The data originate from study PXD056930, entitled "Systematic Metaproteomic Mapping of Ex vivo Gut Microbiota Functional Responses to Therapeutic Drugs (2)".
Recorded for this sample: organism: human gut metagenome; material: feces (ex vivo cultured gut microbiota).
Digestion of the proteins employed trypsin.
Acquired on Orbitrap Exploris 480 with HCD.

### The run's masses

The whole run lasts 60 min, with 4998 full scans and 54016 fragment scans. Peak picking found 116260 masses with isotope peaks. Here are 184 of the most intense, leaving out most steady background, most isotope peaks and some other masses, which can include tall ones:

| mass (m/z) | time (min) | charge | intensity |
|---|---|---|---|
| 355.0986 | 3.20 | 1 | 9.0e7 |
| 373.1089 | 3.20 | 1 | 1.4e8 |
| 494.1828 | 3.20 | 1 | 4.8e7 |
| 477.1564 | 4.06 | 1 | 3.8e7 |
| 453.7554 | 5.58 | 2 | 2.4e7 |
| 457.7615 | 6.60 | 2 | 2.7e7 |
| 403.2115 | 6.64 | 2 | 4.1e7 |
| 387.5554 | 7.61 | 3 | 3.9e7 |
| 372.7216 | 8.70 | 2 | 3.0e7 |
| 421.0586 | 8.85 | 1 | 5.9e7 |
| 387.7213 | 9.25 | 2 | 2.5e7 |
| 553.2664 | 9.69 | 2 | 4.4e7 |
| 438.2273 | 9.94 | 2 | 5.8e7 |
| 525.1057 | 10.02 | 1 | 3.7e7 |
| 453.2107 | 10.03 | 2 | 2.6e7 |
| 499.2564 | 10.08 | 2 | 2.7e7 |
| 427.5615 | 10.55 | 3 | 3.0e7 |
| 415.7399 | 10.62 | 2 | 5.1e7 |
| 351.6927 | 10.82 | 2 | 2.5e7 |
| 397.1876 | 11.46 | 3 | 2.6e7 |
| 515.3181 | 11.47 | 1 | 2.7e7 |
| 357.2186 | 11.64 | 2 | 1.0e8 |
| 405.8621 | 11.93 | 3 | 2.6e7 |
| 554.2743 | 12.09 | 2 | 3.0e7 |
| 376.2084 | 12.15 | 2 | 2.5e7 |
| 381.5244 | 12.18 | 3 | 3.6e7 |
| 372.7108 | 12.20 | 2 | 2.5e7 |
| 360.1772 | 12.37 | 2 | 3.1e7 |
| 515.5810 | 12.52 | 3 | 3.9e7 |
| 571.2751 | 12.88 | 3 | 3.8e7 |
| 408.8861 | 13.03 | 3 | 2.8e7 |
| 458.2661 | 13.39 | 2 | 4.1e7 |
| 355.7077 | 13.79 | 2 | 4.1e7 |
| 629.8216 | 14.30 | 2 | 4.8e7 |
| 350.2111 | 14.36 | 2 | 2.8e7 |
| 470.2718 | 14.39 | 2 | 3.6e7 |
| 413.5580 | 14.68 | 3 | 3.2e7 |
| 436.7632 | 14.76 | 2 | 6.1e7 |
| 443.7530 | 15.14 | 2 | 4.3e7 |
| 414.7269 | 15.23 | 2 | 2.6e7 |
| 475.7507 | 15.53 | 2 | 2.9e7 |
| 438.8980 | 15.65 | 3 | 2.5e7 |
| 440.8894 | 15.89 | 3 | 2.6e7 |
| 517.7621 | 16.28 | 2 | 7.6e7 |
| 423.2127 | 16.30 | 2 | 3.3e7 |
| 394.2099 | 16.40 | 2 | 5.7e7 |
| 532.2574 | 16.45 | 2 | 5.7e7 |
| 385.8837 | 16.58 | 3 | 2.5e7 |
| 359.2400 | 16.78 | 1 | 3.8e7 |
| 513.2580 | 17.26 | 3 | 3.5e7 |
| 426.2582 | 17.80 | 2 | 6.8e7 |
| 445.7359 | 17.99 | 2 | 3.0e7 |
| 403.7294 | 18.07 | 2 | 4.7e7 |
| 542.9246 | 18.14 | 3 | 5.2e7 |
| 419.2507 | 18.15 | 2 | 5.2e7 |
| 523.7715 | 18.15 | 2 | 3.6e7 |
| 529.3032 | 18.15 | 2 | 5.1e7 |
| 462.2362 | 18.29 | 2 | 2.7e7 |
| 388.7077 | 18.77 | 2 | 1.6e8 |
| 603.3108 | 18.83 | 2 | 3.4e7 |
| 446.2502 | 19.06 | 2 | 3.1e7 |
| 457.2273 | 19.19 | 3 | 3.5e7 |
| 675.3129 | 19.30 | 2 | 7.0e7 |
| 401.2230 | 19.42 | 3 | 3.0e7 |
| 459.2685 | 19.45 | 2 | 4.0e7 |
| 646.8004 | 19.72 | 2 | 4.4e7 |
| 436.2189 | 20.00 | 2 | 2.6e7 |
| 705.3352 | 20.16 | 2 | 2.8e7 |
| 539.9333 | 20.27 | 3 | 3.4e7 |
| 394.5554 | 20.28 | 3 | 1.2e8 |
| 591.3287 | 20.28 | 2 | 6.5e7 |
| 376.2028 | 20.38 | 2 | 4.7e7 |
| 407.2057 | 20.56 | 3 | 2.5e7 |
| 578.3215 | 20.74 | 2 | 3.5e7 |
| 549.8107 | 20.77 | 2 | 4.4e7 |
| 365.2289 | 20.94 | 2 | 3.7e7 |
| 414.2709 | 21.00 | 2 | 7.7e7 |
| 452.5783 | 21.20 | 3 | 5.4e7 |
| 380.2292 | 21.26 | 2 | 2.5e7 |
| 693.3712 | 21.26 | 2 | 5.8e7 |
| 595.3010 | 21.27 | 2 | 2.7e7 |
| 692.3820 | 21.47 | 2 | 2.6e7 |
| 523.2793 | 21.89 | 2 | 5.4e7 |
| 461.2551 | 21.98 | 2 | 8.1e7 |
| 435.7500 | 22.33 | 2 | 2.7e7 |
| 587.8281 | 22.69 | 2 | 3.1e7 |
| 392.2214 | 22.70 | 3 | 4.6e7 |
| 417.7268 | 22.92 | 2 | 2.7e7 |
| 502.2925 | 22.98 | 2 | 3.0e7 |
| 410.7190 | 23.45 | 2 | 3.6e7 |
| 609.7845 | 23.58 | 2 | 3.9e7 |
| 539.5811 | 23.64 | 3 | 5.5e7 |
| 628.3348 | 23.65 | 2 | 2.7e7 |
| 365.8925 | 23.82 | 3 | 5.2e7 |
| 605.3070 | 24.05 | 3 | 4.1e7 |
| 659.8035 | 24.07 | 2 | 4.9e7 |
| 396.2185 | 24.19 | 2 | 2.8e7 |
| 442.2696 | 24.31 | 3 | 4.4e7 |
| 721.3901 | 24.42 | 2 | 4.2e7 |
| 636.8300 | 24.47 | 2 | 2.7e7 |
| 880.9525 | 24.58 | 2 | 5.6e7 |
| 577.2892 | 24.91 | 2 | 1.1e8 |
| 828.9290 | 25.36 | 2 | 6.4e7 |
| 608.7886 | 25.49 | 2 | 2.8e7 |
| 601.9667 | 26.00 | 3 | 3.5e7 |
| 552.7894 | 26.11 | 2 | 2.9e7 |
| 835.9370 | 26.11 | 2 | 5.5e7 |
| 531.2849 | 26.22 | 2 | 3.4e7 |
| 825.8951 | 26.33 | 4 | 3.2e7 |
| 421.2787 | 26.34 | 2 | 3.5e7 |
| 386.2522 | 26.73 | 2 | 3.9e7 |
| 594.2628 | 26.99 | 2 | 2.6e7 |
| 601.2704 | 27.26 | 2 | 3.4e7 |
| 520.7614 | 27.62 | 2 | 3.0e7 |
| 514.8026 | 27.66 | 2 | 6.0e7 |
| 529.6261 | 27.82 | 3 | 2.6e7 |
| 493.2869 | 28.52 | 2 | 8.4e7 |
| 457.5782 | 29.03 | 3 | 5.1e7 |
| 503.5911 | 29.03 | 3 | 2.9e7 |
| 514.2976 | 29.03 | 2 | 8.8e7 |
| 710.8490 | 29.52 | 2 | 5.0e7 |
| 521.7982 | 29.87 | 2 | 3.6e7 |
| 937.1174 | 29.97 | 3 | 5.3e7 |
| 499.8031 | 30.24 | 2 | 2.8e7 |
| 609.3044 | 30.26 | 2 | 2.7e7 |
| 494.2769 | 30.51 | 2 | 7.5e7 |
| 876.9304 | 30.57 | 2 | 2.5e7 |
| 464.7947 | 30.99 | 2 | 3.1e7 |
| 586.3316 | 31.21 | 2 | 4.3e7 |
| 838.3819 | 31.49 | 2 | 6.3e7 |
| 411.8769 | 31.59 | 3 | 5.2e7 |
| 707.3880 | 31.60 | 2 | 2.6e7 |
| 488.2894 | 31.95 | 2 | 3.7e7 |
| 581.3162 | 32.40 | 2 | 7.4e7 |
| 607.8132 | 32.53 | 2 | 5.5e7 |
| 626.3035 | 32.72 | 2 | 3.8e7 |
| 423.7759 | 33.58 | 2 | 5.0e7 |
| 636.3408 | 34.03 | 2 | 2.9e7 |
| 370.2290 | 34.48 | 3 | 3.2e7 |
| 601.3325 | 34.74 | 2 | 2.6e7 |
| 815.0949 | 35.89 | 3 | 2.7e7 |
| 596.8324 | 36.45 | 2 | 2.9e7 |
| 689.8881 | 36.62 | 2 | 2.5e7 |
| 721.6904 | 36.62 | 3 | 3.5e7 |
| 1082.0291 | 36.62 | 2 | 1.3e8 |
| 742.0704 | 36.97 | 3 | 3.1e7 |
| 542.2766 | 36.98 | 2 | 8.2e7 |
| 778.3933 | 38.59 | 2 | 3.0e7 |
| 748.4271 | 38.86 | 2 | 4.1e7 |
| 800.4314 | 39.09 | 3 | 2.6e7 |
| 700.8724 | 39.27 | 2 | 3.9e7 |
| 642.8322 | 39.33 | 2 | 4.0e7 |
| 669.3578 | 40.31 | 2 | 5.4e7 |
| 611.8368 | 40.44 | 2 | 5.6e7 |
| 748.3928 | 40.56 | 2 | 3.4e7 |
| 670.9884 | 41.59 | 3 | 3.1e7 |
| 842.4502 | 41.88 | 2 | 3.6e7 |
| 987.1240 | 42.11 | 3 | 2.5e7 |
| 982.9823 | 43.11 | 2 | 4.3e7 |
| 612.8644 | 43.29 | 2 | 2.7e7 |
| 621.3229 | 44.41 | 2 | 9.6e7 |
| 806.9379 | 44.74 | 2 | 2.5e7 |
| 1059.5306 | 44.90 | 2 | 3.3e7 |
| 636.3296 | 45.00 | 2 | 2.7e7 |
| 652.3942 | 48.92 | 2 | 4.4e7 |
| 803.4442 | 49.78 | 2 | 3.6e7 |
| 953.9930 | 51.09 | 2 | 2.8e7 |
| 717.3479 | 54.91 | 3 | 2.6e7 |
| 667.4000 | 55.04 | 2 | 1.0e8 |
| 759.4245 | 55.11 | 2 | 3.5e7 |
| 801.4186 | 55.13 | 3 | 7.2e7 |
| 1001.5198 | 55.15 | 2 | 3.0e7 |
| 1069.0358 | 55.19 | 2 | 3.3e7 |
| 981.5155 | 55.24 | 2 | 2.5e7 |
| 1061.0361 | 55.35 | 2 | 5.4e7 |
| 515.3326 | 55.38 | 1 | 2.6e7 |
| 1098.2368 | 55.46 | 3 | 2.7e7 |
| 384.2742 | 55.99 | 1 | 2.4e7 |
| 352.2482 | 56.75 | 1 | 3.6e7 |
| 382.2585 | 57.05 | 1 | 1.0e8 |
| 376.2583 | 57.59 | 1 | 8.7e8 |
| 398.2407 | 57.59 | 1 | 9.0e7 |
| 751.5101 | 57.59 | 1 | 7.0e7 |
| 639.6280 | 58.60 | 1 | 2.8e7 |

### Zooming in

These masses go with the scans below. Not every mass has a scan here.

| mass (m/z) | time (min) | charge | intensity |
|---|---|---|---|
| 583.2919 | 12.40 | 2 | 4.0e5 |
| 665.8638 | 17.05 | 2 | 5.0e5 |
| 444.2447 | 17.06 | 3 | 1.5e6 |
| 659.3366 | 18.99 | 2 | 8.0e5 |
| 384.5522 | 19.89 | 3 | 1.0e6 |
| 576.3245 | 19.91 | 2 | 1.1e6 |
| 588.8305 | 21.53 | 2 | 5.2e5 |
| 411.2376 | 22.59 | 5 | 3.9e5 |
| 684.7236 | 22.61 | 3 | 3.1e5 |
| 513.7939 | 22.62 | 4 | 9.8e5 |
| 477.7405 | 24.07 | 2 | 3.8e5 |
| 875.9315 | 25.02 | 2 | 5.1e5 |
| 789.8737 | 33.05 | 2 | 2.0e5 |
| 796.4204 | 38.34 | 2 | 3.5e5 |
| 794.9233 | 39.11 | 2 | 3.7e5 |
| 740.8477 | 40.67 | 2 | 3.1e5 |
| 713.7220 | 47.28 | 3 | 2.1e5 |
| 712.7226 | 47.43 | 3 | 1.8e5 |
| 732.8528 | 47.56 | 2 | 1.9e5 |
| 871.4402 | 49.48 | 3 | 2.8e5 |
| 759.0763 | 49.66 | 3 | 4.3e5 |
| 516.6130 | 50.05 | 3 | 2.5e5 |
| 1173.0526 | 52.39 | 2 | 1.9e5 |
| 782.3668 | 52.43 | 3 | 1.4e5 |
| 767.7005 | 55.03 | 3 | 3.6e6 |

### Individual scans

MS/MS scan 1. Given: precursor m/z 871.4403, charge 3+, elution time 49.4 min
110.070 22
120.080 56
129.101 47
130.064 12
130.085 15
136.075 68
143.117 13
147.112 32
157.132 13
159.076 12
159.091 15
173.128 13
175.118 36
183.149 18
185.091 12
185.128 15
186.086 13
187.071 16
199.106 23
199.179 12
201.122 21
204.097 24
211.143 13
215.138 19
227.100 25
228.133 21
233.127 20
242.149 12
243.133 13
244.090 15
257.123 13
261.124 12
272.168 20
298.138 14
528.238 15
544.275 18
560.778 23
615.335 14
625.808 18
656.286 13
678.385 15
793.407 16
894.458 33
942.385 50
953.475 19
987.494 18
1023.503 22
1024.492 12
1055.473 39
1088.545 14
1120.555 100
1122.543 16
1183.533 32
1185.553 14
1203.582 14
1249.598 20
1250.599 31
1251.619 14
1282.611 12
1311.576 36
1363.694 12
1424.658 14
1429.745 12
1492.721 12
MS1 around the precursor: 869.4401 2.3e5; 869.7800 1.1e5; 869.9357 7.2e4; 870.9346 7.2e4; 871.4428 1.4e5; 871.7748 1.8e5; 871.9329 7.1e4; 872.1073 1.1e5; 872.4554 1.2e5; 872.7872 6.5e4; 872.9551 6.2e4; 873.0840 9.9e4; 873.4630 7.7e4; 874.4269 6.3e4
Assignment: YPPFHPTLPEALEPETDTFAAIR, fairly high
Fragment matches: y1 (175.118); y6 (678.385); y7 (793.407); y8 (894.458); y9 (1023.503); y10 (1120.555); y10^2 (560.778); y11 (1249.598); b2 (261.124); b8 (953.475); b11 (1250.599); b11^2 (625.808); b12 (1363.694); b13 (1492.721); a2 (233.127); int PEA (298.138); imm H (110.070); imm F (120.080); imm Y (136.075)

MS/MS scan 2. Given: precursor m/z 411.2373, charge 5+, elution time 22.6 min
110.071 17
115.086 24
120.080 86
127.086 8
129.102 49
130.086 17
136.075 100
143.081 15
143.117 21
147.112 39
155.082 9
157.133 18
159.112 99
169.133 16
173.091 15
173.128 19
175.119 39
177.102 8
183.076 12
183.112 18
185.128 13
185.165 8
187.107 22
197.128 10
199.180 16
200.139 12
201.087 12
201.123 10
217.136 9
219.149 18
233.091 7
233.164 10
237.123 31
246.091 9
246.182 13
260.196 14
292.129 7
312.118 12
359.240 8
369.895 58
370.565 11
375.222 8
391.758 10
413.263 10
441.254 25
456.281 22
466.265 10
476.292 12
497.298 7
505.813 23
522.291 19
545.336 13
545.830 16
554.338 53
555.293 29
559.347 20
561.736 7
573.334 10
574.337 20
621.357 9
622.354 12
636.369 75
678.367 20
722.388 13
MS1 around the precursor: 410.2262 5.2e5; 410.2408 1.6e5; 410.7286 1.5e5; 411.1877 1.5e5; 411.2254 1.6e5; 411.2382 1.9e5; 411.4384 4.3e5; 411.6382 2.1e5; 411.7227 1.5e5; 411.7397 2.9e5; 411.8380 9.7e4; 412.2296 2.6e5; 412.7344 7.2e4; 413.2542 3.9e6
Assignment: RVGGANYQVPVEVRPVRR, fairly high
Fragment matches: y1 (175.119); y6^2 (391.758); y7^2 (456.281); y8^2 (505.813); y9^2 (554.338); y9^3 (369.895); b5 (441.254); b6 (555.293); y3-17 (413.263); y8-17^2 (497.298); y9-18^2 (545.336); y9-17^2 (545.830); b2-17^2 (120.080); b4-17^2 (177.102); imm Y (136.075)

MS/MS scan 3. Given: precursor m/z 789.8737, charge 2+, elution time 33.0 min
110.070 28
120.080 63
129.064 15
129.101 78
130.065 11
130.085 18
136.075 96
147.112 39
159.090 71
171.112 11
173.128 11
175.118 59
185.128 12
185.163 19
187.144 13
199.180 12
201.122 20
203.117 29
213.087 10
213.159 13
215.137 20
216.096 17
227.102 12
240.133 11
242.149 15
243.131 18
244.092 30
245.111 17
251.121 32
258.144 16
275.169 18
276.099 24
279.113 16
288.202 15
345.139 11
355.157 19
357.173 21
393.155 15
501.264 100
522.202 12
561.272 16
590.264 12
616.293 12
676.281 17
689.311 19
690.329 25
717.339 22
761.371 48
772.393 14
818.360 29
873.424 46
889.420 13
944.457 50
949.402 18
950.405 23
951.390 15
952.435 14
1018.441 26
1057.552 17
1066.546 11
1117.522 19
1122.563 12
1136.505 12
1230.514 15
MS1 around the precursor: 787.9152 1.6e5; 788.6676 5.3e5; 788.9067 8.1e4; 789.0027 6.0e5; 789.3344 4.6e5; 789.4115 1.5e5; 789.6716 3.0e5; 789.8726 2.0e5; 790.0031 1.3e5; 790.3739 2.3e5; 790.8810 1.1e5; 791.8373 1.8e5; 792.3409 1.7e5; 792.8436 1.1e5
Assignment: FMNELAGVTDPEQK, high
Fragment matches: y1 (147.112); y2 (275.169); y4 (501.264); y5 (616.293); y6 (717.339); y8 (873.424); y9 (944.457); y10 (1057.552); b2 (279.113); b3 (393.155); b4 (522.202); y1-18 (129.101); y1-17 (130.085); y2-17 (258.144); a2 (251.121); int LAG (242.149); int PEQ (355.157); int NEL (357.173); imm F (120.080)

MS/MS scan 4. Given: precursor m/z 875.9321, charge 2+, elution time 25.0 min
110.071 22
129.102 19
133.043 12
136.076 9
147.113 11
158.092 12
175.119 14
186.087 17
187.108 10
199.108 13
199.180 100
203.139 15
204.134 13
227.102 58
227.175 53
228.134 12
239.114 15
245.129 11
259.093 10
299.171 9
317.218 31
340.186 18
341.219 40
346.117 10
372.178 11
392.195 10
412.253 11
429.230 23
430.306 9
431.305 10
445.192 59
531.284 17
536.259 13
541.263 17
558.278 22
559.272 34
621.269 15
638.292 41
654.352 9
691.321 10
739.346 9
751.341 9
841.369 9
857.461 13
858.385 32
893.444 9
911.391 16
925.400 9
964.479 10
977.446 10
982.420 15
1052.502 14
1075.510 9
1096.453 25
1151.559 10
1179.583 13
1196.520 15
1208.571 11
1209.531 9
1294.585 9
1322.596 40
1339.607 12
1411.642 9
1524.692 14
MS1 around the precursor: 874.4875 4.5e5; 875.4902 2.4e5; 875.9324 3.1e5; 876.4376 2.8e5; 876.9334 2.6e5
Assignment: IINAC[+57.0215]SQAGHVGNPELA, high
Fragment matches: y2 (203.139); y4 (429.230); y9 (893.444); y10 (964.479); y12 (1179.583); y13 (1339.607); y15 (1524.692); b2 (227.175); b3 (341.219); b4 (412.253); b10 (1052.502); b11 (1151.559); b12 (1208.571); y11-17 (1075.510); y13-17 (1322.596); a2 (199.180); int INA (299.171); int PEL (340.186); int NAC[+57.0215] (346.117); imm H (110.071); imm C(cam) (133.043)

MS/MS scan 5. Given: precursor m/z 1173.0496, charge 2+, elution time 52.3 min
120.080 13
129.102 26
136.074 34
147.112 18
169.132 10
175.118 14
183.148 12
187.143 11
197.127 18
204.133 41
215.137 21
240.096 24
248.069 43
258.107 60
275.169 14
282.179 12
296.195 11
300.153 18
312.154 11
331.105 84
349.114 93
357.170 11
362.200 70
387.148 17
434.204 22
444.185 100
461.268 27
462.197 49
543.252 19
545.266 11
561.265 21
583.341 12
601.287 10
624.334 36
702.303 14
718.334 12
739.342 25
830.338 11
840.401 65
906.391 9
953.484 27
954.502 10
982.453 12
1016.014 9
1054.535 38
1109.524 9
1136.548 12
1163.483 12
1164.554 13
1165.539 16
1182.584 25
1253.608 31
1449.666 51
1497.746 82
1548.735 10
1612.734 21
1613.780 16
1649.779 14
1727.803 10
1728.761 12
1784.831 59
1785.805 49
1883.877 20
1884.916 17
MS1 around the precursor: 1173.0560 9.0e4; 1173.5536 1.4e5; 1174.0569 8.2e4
Assignment: SC[+57.0215]TIVGDDPFAQTITDYVSAGK, high
Fragment matches: y1 (147.112); y2 (204.133); y3 (275.169); y4 (362.200); y5 (461.268); y6 (624.334); y8 (840.401); y9 (953.484); y10 (1054.535); y11 (1182.584); y14 (1497.746); y16 (1727.803); y17 (1784.831); y18 (1883.877); b2 (248.069); b3 (349.114); b4 (462.197); b5 (561.265); b11 (1163.483); y1-18 (129.102); b3-18 (331.105); b4-18 (444.185); b5-18 (543.252); a4 (434.204); int TI-28 (187.143); int TI-18 (197.127); int TI (215.137); int VGDD (387.148); int PFAQT (545.266); imm F (120.080); imm Y (136.074)

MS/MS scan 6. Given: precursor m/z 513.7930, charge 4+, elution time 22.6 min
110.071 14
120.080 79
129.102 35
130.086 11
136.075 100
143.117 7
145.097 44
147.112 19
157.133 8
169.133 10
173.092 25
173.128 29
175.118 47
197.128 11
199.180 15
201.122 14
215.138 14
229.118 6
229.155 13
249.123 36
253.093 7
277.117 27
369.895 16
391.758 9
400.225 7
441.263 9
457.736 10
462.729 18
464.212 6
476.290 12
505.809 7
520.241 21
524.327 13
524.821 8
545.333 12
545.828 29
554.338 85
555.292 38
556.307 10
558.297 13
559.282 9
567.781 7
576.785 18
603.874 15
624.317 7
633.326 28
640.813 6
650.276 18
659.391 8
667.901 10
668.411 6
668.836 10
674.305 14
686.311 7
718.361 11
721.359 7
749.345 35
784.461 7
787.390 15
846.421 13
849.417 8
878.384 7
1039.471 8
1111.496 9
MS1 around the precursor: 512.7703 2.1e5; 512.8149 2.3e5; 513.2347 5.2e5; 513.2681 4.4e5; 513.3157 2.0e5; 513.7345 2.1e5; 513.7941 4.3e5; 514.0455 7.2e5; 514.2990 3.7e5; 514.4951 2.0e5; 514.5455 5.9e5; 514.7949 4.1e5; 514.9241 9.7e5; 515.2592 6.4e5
Same neutral mass as scan 2, in a different charge state and at about the same time. The peaks in common include that scan's b6, y1, y6^2, y8^2, y9^2 and y9^3.
Assignment: RVGGANYQVPVEVRPVRR, fairly high
Fragment matches: y1 (175.118); y6^2 (391.758); y8^2 (505.809); y9^2 (554.338); y9^3 (369.895); y10^2 (603.874); y11^2 (667.901); b6 (555.292); b7 (718.361); b8 (846.421); y9-18^2 (545.333); y9-17^2 (545.828); y11-17^2 (659.391); b2-17^2 (120.080); int VP-28 (169.133); int VP (197.128); int VE-28 (201.122); int VE (229.118); imm Y (136.075)
Likely interfering peptide: FEVGEGMEK/2 at m/z 513.23, with y1 (147.112); b2 (277.117); y4 (464.212); y6 (650.276); y7 (749.345); y8 (878.384)

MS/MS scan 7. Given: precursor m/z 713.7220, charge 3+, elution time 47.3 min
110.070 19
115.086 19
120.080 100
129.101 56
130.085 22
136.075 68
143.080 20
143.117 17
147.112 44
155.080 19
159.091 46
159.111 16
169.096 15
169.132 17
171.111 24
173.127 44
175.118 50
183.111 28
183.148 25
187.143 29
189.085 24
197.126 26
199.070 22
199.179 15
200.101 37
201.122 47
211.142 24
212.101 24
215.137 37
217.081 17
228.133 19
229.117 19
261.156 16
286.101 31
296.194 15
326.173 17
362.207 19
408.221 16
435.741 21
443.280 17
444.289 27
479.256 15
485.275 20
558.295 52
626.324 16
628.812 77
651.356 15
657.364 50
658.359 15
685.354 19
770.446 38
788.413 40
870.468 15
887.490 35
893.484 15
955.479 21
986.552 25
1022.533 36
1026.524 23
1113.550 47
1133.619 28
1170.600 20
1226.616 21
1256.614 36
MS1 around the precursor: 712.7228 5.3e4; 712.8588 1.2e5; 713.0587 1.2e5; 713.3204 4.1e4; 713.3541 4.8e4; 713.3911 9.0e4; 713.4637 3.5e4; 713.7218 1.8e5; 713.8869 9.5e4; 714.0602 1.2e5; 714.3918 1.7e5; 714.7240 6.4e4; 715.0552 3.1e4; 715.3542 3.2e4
Assignment: AAGAQIGGYTLFVVGEGIEKR selected as M+3, fairly high
Fragment matches: y1 (175.118); y7 (788.413); y8 (887.490); y9 (986.552); y10 (1133.619); b2 (143.080); b3 (200.101); b8 (626.324); y8-17 (870.468); y8-17^2 (435.741); y9-17^2 (485.275); a2 (115.086); int IGG (228.133); int TLF (362.207); imm F (120.080); imm Y (136.075)

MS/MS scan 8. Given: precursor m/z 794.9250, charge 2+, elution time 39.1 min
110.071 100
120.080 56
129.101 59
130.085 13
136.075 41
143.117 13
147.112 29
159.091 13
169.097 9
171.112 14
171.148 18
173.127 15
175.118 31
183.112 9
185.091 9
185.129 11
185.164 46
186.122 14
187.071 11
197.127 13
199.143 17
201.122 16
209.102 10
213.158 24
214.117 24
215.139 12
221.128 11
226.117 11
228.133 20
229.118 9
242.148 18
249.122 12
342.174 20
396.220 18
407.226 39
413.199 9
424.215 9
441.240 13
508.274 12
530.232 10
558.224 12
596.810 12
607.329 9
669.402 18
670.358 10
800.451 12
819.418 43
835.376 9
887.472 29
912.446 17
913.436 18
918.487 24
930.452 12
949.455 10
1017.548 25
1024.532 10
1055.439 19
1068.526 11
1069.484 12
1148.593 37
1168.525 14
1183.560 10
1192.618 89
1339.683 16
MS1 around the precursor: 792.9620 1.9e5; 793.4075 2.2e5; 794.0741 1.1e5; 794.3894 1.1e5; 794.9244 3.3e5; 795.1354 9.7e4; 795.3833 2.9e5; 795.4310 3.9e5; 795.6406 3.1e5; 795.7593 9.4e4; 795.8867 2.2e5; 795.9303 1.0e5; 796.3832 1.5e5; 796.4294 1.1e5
Assignment: AGVNVMVVPDVTPYK, high
Fragment matches: y1 (147.112); y3 (407.226); y4 (508.274); y7 (819.418); y8 (918.487); y9 (1017.548); y10 (1148.593); b3 (228.133); b4 (342.174); b5 (441.240); y1-18 (129.101); y1-17 (130.085); b5-17 (424.215); int PDVT (413.199); imm Y (136.075)
Likely interfering peptide: VLAEM[+15.9949]GHGDEIIFSDAHFPAHSMGPQVIR/4 at m/z 795.14, with y1 (175.118); b2 (213.158); y6 (669.402); y8 (887.472); y9 (1024.532); b10 (1055.439); b11 (1168.525); y11 (1192.618); y12 (1339.683)

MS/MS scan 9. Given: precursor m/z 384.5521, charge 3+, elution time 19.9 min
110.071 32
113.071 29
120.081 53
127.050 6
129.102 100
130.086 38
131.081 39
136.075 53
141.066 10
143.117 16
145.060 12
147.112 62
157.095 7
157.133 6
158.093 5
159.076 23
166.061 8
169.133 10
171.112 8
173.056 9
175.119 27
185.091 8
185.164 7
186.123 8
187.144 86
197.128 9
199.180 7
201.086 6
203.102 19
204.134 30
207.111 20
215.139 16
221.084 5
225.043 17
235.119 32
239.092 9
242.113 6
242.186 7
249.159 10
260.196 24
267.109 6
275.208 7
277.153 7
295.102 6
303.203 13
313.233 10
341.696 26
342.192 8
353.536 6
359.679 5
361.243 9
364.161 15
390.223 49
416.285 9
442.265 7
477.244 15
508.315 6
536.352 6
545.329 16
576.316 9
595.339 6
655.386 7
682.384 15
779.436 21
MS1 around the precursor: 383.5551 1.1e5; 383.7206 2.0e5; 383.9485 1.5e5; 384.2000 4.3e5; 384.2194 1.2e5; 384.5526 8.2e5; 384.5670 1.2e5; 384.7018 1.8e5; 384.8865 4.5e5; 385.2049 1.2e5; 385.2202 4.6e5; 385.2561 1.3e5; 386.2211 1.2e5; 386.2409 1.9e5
Assignment: GTTIPHEIVGK, high
Fragment matches: y1 (147.112); y2 (204.134); y3 (303.203); y4 (416.285); y5 (545.329); y6 (682.384); y6^2 (341.696); y7 (779.436); y7^2 (390.223); b2 (159.076); y1-18 (129.102); y1-17 (130.086); y2-18 (186.123); b2-18 (141.066); b3-18 (242.113); b7-18^2 (359.679); a2 (131.081); int PHE (364.161); int IPHE (477.244); int PHEIV (576.316); imm H (110.071)

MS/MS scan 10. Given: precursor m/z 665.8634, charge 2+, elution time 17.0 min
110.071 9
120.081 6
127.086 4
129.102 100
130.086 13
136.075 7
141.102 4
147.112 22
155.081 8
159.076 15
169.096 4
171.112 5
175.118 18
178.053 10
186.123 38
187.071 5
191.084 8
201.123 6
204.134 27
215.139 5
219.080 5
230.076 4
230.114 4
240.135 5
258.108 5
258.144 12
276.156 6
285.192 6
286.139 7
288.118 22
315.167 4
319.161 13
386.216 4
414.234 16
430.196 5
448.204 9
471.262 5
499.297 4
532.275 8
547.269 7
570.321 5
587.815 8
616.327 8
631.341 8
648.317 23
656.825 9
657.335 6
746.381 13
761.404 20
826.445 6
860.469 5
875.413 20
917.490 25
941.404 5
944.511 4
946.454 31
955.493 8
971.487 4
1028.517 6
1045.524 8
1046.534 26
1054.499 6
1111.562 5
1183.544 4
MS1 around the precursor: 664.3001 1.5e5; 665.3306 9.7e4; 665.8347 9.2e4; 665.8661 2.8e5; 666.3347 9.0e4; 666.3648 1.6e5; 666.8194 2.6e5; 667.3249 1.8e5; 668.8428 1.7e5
Assignment: VGKEGVITVEDGK, high
Fragment matches: y1 (147.112); y2 (204.134); y3 (319.161); y4 (448.204); y5 (547.269); y6 (648.317); y7 (761.404); y8 (860.469); y9 (917.490); y10 (1046.534); y11^2 (587.815); y12^2 (616.327); b3 (285.192); b4 (414.234); b6 (570.321); y1-17 (130.086); y2-18 (186.123); y4-18 (430.196); y10-18 (1028.517); a2 (129.102); int EG-28 (159.076); int EG (187.071); int TV (201.123); int IT (215.139); int KE-18 (240.135); int KE (258.144); int EGV (286.139); int GKE (315.167)

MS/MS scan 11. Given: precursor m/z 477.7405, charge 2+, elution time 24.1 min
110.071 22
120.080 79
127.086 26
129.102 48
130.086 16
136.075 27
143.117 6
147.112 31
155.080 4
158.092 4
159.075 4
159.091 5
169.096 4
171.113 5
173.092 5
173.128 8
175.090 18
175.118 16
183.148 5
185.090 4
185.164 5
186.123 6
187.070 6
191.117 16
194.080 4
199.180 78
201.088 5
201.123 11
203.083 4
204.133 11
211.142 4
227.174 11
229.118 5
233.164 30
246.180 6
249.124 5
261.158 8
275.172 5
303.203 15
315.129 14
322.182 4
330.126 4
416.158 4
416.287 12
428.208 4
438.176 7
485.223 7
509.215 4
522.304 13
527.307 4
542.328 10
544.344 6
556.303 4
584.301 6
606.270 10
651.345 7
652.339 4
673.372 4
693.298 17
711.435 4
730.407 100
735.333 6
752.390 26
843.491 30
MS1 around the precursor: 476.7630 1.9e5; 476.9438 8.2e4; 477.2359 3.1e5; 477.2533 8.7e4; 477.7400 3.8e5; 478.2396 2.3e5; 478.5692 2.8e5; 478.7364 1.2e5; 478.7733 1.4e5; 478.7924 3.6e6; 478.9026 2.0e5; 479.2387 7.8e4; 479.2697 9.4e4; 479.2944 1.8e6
Assignment: unassigned

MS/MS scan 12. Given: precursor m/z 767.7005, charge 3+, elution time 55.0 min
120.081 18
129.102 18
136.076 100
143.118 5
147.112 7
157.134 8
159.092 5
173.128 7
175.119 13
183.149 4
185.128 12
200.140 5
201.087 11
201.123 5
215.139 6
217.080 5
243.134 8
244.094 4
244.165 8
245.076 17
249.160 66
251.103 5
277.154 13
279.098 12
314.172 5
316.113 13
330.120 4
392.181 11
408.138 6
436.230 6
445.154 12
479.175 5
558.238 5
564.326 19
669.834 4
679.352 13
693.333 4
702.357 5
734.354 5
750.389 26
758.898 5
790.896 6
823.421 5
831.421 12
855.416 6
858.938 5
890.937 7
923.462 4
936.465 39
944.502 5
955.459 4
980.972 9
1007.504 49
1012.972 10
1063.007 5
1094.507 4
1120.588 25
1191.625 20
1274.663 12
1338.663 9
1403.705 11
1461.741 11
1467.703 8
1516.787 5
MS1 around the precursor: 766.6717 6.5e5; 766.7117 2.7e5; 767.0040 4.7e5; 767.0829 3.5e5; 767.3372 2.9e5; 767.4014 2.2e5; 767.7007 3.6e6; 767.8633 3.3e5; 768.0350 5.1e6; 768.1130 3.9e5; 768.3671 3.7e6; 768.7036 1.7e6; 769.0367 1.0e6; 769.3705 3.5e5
Assignment: IYDEAELEM[+15.9949]ALAWADKNFR, high
Fragment matches: y1 (175.119); y3 (436.230); y4 (564.326); y5 (679.352); y6 (750.389); y7 (936.465); y8 (1007.504); y9 (1120.588); y10 (1191.625); y11 (1338.663); y11^2 (669.834); y12 (1467.703); y12^2 (734.354); y13^2 (790.896); y14^2 (855.416); y15^2 (890.937); y16^2 (955.459); y17^2 (1012.972); y18^2 (1094.507); b2 (277.154); b3 (392.181); y11-64 (1274.663); y12-64 (1403.705); y12-64^2 (702.357); y13-64 (1516.787); y13-64^2 (758.898); y14-64^2 (823.421); y15-64^2 (858.938); y16-64^2 (923.462); y17-64^2 (980.972); a2 (249.160); int AL-28 (157.134); int AL (185.128); int EA (201.087); int EL-28 (215.139); int DE-28 (217.080); int EL (243.134); int DE (245.076); int YD-28 (251.103); int YD (279.098); int AEL (314.172); int DEA (316.113); int YDE (408.138); int DEAE (445.154); int YDEA (479.175); imm F (120.081); imm Y (136.076); imm W (159.092)

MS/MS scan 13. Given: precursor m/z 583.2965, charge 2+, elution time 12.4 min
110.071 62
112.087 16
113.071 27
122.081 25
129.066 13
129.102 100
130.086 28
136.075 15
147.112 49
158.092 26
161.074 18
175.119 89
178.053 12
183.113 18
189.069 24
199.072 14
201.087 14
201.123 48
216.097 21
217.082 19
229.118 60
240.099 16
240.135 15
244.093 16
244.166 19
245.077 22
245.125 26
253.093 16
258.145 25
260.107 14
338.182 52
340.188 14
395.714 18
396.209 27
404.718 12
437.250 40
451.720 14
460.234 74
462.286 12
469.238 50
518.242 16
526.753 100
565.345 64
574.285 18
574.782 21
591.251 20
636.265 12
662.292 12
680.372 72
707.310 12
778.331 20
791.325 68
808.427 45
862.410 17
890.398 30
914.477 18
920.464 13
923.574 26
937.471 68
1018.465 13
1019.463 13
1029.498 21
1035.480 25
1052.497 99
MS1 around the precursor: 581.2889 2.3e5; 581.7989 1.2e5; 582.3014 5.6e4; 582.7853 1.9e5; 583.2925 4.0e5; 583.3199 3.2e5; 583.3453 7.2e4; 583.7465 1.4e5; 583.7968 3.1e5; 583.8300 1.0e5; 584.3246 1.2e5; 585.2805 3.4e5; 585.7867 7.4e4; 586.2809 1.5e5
Assignment: IDEQDKVYR, high
Fragment matches: y1 (175.119); y2 (338.182); y3 (437.250); y4 (565.345); y5 (680.372); y6 (808.427); y6^2 (404.718); y7 (937.471); y7^2 (469.238); y8 (1052.497); y8^2 (526.753); b2 (229.118); y1-17 (158.092); y6-18^2 (395.714); y6-17^2 (396.209); y7-18^2 (460.234); y8-17 (1035.480); y8-17^2 (518.242); a2 (201.123); precursor-18^2 (574.285); precursor-17^2 (574.782); int QD-28 (216.097); int DE-28 (217.082); int QD (244.093); int DE (245.077); imm R-17 (112.087); imm Y (136.075)

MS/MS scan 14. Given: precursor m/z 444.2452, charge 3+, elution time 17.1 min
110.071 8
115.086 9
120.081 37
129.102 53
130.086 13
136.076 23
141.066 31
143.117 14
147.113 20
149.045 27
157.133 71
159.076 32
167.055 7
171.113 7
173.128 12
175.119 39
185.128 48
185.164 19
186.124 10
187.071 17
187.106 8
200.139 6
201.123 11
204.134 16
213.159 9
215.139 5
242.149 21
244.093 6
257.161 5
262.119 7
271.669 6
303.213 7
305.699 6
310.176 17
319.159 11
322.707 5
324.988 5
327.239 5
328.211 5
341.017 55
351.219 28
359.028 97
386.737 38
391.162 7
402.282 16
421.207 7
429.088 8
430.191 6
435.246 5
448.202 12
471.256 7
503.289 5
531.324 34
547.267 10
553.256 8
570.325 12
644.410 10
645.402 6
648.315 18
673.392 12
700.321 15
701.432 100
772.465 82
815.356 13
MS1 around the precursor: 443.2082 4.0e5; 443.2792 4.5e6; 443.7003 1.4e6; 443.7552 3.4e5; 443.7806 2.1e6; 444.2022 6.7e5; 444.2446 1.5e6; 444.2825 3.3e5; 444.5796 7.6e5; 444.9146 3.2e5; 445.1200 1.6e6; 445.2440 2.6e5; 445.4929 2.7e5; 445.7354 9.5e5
Same neutral mass as scan 10, at another charge and at about the same time. Shared peaks include scan 10's b6, y1, y2, y3, y4, y5 and y6.
Assignment: VGKEGVITVEDGK, fairly high
Fragment matches: y1 (147.113); y2 (204.134); y3 (319.159); y4 (448.202); y5 (547.267); y6 (648.315); b5 (471.256); b6 (570.325); y1-17 (130.086); y2-18 (186.124); y2-17 (187.106); y4-18 (430.191); a2 (129.102)

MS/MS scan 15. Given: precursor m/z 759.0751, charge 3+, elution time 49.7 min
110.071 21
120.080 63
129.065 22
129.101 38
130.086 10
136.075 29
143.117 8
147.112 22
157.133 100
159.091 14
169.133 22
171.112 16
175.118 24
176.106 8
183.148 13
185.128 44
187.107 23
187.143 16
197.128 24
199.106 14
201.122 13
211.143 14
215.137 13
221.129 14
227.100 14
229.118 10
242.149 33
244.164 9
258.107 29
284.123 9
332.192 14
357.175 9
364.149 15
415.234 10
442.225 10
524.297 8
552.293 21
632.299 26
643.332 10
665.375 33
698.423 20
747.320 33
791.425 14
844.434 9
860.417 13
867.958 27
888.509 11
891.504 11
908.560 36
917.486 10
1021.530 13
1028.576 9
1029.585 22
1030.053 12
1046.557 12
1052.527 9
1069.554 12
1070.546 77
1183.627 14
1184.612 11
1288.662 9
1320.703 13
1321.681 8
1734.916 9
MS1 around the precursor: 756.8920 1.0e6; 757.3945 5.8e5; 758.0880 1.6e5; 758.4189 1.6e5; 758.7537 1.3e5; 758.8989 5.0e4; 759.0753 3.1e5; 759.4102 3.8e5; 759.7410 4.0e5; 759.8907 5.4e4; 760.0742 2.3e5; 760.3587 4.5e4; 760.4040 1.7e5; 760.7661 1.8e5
Assignment: ALGAEVPVFAHLPLIN[+0.9840]GQDGQK, high
Fragment matches: y1 (147.112); y3 (332.192); y6 (632.299); y7 (747.320); y8 (860.417); y10 (1070.546); y11 (1183.627); y12 (1320.703); y16 (1734.916); y16^2 (867.958); y17^2 (917.486); b2 (185.128); b3 (242.149); b5 (442.225); y1-18 (129.101); y1-17 (130.086); y10-18 (1052.527); a2 (157.133); int GA (129.065); int LG-28 (143.117); int VP-28 (169.133); int LG (171.112); int LP-28 (183.148); int VP (197.128); int EV-28 (201.122); int LP (211.143); int EV (229.118); int GAE (258.107); int GAEV (357.175); int PVFA (415.234); int PVFAH (552.293); int PVFAHL (665.375); imm H (110.071); imm F (120.080)

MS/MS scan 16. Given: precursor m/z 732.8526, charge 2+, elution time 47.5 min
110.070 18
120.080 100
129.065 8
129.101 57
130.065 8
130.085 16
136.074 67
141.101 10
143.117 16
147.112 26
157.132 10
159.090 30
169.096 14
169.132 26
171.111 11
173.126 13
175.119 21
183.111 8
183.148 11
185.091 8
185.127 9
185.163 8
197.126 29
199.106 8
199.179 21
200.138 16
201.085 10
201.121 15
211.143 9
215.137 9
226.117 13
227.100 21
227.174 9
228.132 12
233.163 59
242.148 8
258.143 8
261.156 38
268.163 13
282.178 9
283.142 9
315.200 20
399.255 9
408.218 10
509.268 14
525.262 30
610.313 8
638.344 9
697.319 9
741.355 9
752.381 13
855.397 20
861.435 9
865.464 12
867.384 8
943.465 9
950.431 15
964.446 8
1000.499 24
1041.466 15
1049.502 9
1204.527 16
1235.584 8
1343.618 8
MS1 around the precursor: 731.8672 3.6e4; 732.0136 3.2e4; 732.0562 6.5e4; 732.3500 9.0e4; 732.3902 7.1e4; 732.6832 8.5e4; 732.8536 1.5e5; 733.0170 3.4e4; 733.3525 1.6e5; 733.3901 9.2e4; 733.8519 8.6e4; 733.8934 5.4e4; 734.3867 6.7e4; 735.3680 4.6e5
Assignment: IFYWNMTTFNK, high
Fragment matches: y1 (147.112); y3 (408.218); y4 (509.268); y6 (741.355); y8 (1041.466); b2 (261.156); b4 (610.313); b6 (855.397); b9 (1204.527); y1-18 (129.101); y1-17 (130.085); a2 (233.163); imm F (120.080); imm Y (136.074); imm W (159.090)

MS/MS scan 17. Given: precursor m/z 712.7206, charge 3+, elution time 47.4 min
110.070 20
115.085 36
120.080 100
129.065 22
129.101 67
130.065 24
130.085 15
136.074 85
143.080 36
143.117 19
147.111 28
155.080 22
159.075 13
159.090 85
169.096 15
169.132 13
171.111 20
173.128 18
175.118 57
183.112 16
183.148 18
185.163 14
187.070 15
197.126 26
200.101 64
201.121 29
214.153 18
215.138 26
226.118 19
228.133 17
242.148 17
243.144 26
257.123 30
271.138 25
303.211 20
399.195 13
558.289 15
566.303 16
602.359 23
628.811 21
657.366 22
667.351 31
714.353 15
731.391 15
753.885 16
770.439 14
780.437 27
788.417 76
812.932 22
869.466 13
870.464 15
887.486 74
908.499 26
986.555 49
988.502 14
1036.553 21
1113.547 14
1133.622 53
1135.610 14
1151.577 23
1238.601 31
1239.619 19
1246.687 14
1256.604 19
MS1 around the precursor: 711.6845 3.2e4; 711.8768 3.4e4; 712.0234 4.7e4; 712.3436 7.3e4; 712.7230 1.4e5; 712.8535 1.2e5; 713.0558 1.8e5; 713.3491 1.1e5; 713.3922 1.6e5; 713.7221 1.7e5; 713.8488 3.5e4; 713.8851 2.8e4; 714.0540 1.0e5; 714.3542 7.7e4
Assignment: AAGAQIGGYTLFVVGEGIEKR, high
Fragment matches: y1 (175.118); y2 (303.211); y5 (602.359); y6 (731.391); y7 (788.417); y8 (887.486); y9 (986.555); y10 (1133.622); y15^2 (812.932); y16^2 (869.466); b2 (143.080); b3 (200.101); b4 (271.138); b5 (399.195); y8-17 (870.464); a2 (115.085); a4 (243.144); int AG (129.065); int IG-28 (143.117); int GE-28 (159.075); int IG (171.111); int GE (187.070); int TL-18 (197.126); int QI-28 (214.153); int TL (215.138); int IGG (228.133); int QI (242.148); int GAQ (257.123); imm F (120.080); imm Y (136.074)

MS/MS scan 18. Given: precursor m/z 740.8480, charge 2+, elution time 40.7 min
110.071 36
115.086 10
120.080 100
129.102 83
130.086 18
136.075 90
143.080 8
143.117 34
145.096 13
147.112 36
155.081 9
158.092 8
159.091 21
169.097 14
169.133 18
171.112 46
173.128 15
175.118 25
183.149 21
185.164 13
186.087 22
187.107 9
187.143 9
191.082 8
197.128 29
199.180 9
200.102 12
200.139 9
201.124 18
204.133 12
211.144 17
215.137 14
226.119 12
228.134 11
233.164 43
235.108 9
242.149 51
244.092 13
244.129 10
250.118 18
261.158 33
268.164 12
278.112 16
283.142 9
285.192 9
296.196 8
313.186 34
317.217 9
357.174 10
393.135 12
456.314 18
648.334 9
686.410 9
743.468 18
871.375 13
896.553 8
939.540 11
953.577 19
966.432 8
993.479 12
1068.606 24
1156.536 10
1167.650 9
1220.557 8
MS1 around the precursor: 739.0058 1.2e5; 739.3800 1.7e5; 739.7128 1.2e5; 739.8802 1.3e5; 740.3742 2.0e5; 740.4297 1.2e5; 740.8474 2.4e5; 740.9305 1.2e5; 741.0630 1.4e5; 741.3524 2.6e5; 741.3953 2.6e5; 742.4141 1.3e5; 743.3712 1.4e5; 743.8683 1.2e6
Compared with scan 16, this peptide measures about 15.99 Da heavier. Shared peaks include scan 16's b2 and y1. Moved by the same mass: that scan's b6 to 871.375.
Assignment: IFYWNM[+15.9949]TTFNK, fairly high
Fragment matches: y1 (147.112); b2 (261.158); b6 (871.375); b9 (1220.557); y1-18 (129.102); y1-17 (130.086); y2-17 (244.129); y8-64 (993.479); y9-64 (1156.536); a2 (233.164); imm F (120.080); imm Y (136.075); imm W (159.091)

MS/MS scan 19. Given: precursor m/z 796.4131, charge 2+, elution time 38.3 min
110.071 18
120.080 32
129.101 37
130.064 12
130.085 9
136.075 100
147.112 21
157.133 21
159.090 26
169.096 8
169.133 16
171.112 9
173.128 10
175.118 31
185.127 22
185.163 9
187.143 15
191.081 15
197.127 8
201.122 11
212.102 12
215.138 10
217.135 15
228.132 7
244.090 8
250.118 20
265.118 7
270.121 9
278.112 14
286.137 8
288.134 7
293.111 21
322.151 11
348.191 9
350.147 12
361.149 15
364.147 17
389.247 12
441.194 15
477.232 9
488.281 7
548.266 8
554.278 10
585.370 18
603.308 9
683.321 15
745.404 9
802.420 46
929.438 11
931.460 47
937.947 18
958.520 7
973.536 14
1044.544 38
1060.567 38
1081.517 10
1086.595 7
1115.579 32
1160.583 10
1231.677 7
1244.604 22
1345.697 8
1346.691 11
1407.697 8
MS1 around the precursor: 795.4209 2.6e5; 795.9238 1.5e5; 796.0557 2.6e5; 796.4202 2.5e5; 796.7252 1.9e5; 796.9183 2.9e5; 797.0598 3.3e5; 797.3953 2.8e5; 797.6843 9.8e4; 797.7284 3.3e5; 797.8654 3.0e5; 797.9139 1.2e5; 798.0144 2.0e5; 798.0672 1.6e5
Assignment: ALYEALEGC[+57.0215]PVTIR, high
Fragment matches: y1 (175.118); y3 (389.247); y5 (585.370); y6 (745.404); y7 (802.420); y8 (931.460); y9 (1044.544); y10 (1115.579); y12 (1407.697); b2 (185.127); b3 (348.191); b4 (477.232); b5 (548.266); a2 (157.133); int YEA (364.147); imm Y (136.075)

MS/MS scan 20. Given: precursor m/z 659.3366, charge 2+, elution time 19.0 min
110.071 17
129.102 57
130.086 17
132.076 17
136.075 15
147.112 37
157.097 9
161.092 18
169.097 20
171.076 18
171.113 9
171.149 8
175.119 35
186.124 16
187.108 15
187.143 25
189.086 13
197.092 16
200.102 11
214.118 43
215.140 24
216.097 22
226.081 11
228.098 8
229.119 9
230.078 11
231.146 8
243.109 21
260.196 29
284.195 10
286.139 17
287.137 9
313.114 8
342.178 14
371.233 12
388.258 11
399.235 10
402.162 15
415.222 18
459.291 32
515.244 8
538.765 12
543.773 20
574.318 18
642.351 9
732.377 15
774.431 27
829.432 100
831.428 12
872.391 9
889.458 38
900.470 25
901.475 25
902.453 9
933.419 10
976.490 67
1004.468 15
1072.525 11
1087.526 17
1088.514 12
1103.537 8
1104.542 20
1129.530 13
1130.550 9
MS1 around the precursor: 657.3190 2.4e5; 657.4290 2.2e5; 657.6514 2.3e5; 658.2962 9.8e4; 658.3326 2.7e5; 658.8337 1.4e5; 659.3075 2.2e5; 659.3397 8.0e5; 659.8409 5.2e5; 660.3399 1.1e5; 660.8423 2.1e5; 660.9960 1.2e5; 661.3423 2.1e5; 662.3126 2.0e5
Assignment: VNQSDISDAQIK, high
Fragment matches: y1 (147.112); y2 (260.196); y3 (388.258); y4 (459.291); y5 (574.318); y7 (774.431); y8 (889.458); y9 (976.490); y10 (1104.542); b2 (214.118); b3 (342.178); y1-18 (129.102); y1-17 (130.086); y10-17 (1087.526); y10-18^2 (543.773); b2-17 (197.092); a2 (186.124); int SDAQ (402.162)

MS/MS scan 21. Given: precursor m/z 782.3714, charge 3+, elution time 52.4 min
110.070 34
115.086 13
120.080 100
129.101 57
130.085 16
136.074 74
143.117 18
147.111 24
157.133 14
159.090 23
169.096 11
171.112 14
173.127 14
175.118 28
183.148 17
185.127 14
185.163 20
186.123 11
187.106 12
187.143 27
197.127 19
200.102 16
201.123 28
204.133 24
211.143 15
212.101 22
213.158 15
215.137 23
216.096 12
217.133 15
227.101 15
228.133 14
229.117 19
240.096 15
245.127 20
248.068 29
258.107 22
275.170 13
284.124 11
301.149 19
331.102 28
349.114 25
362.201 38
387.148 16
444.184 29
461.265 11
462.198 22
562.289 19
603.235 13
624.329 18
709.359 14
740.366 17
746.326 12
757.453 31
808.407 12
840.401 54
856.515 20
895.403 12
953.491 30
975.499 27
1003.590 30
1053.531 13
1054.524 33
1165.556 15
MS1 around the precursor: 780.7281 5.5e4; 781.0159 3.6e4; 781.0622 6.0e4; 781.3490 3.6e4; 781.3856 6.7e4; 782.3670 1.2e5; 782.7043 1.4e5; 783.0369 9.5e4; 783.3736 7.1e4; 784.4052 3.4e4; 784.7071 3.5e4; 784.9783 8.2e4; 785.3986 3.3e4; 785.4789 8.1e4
The same neutral mass as scan 5, at another charge and at about the same time. Shared peaks include scan 5's y2, y3, y4, y5, y6, y8, y9 and y10.
Assignment: SC[+57.0215]TIVGDDPFAQTITDYVSAGK, high
Fragment matches: y1 (147.111); y2 (204.133); y3 (275.170); y4 (362.201); y5 (461.265); y6 (624.329); y8 (840.401); y9 (953.491); y10 (1054.524); b2 (248.068); b3 (349.114); b4 (462.198); y1-18 (129.101); y1-17 (130.085); y2-18 (186.123); y2-17 (187.106); y11-17 (1165.556); y14-18^2 (740.366); b3-18 (331.102); b4-18 (444.184); int IV-28 (185.163); int TI-28 (187.143); int TI-18 (197.127); int AQ (200.102); int IV (213.158); int TI (215.137); int SAG (216.096); int PF-28 (217.133); int PF (245.127); int AQT (301.149); int VGDD (387.148); imm F (120.080); imm Y (136.074)

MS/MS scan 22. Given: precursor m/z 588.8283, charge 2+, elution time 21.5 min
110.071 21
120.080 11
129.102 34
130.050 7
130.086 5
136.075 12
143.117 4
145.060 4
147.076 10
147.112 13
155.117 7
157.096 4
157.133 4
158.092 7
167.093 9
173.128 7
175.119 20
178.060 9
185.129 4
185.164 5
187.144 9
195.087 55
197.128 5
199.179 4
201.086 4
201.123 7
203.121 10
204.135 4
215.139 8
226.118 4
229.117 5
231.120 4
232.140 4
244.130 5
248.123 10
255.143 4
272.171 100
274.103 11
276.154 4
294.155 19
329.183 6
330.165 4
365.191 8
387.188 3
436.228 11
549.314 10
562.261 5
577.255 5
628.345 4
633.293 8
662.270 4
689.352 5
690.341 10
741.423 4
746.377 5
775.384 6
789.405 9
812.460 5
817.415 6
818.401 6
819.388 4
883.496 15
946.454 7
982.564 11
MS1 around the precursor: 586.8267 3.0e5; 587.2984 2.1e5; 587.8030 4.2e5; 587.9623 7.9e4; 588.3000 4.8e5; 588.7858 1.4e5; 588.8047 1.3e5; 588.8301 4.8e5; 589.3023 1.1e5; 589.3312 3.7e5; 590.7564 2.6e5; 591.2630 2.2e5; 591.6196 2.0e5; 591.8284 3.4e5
Assignment: GHVAALIGADPR, high
Fragment matches: y1 (175.119); y2 (272.171); y6 (628.345); y7 (741.423); y8 (812.460); y9 (883.496); y10 (982.564); b2 (195.087); b3 (294.155); b4 (365.191); b5 (436.228); b6 (549.314); y1-17 (158.092); y2-17 (255.143); a2 (167.093); int AL-28 (157.133); int AL (185.129); imm H (110.071)

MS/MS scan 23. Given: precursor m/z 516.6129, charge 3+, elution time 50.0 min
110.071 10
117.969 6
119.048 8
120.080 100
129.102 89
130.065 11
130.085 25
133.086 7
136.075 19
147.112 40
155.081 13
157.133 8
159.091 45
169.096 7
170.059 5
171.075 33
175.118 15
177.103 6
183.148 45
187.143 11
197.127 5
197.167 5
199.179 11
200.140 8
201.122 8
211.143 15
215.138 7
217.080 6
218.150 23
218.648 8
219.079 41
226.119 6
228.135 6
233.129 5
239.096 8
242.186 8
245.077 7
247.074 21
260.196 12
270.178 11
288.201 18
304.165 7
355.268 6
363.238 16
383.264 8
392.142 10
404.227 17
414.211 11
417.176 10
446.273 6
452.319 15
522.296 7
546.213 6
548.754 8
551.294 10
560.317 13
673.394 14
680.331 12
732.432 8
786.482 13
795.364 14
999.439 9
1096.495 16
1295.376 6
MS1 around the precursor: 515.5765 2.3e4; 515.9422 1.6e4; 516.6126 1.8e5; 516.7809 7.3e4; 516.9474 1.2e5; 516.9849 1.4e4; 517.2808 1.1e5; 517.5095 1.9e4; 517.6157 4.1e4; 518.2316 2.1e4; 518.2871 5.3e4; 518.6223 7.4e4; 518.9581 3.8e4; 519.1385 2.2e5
Assignment: PIKLPGFDEFWAK, high
Fragment matches: y1 (147.112); y2 (218.150); y3 (404.227); y4 (551.294); y5 (680.331); y6 (795.364); y9 (1096.495); y9^2 (548.754); b2 (211.143); b4 (452.319); y1-18 (129.102); y1-17 (130.085); y2-18 (200.140); y2-17 (201.122); a2 (183.148); int PG (155.081); int DE-28 (217.080); int IK (242.186); int DE (245.077); int IKL (355.268); int FDE (392.142); int PGFD (417.176); int PGFDE (546.213); imm F (120.080); imm W (159.091)

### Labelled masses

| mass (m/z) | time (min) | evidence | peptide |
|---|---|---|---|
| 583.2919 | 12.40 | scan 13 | IDEQDKVYR |
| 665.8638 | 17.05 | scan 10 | VGKEGVITVEDGK |
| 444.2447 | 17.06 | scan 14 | VGKEGVITVEDGK |
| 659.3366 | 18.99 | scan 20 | VNQSDISDAQIK |
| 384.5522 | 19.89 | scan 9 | GTTIPHEIVGK |
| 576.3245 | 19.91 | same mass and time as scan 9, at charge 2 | GTTIPHEIVGK |
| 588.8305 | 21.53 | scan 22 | GHVAALIGADPR |
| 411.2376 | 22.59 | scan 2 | RVGGANYQVPVEVRPVRR |
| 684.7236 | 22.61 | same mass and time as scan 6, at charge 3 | RVGGANYQVPVEVRPVRR |
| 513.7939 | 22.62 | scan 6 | RVGGANYQVPVEVRPVRR |
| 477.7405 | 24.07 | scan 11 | no label |
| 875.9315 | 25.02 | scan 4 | IINAC[+57.0215]SQAGHVGNPELA |
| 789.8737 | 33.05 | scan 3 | FMNELAGVTDPEQK |
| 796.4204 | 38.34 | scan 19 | ALYEALEGC[+57.0215]PVTIR |
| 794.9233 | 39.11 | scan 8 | AGVNVMVVPDVTPYK |
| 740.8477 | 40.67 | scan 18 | IFYWNM[+15.9949]TTFNK |
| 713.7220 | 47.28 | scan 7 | AAGAQIGGYTLFVVGEGIEKR selected as M+3 |
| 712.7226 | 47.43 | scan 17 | AAGAQIGGYTLFVVGEGIEKR |
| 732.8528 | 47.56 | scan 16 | IFYWNMTTFNK |
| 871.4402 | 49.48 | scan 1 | YPPFHPTLPEALEPETDTFAAIR |
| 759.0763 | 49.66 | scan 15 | ALGAEVPVFAHLPLIN[+0.9840]GQDGQK |
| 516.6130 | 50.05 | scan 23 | PIKLPGFDEFWAK |
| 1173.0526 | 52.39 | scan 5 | SC[+57.0215]TIVGDDPFAQTITDYVSAGK |
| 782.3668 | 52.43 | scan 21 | SC[+57.0215]TIVGDDPFAQTITDYVSAGK |
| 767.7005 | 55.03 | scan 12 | IYDEAELEM[+15.9949]ALAWADKNFR |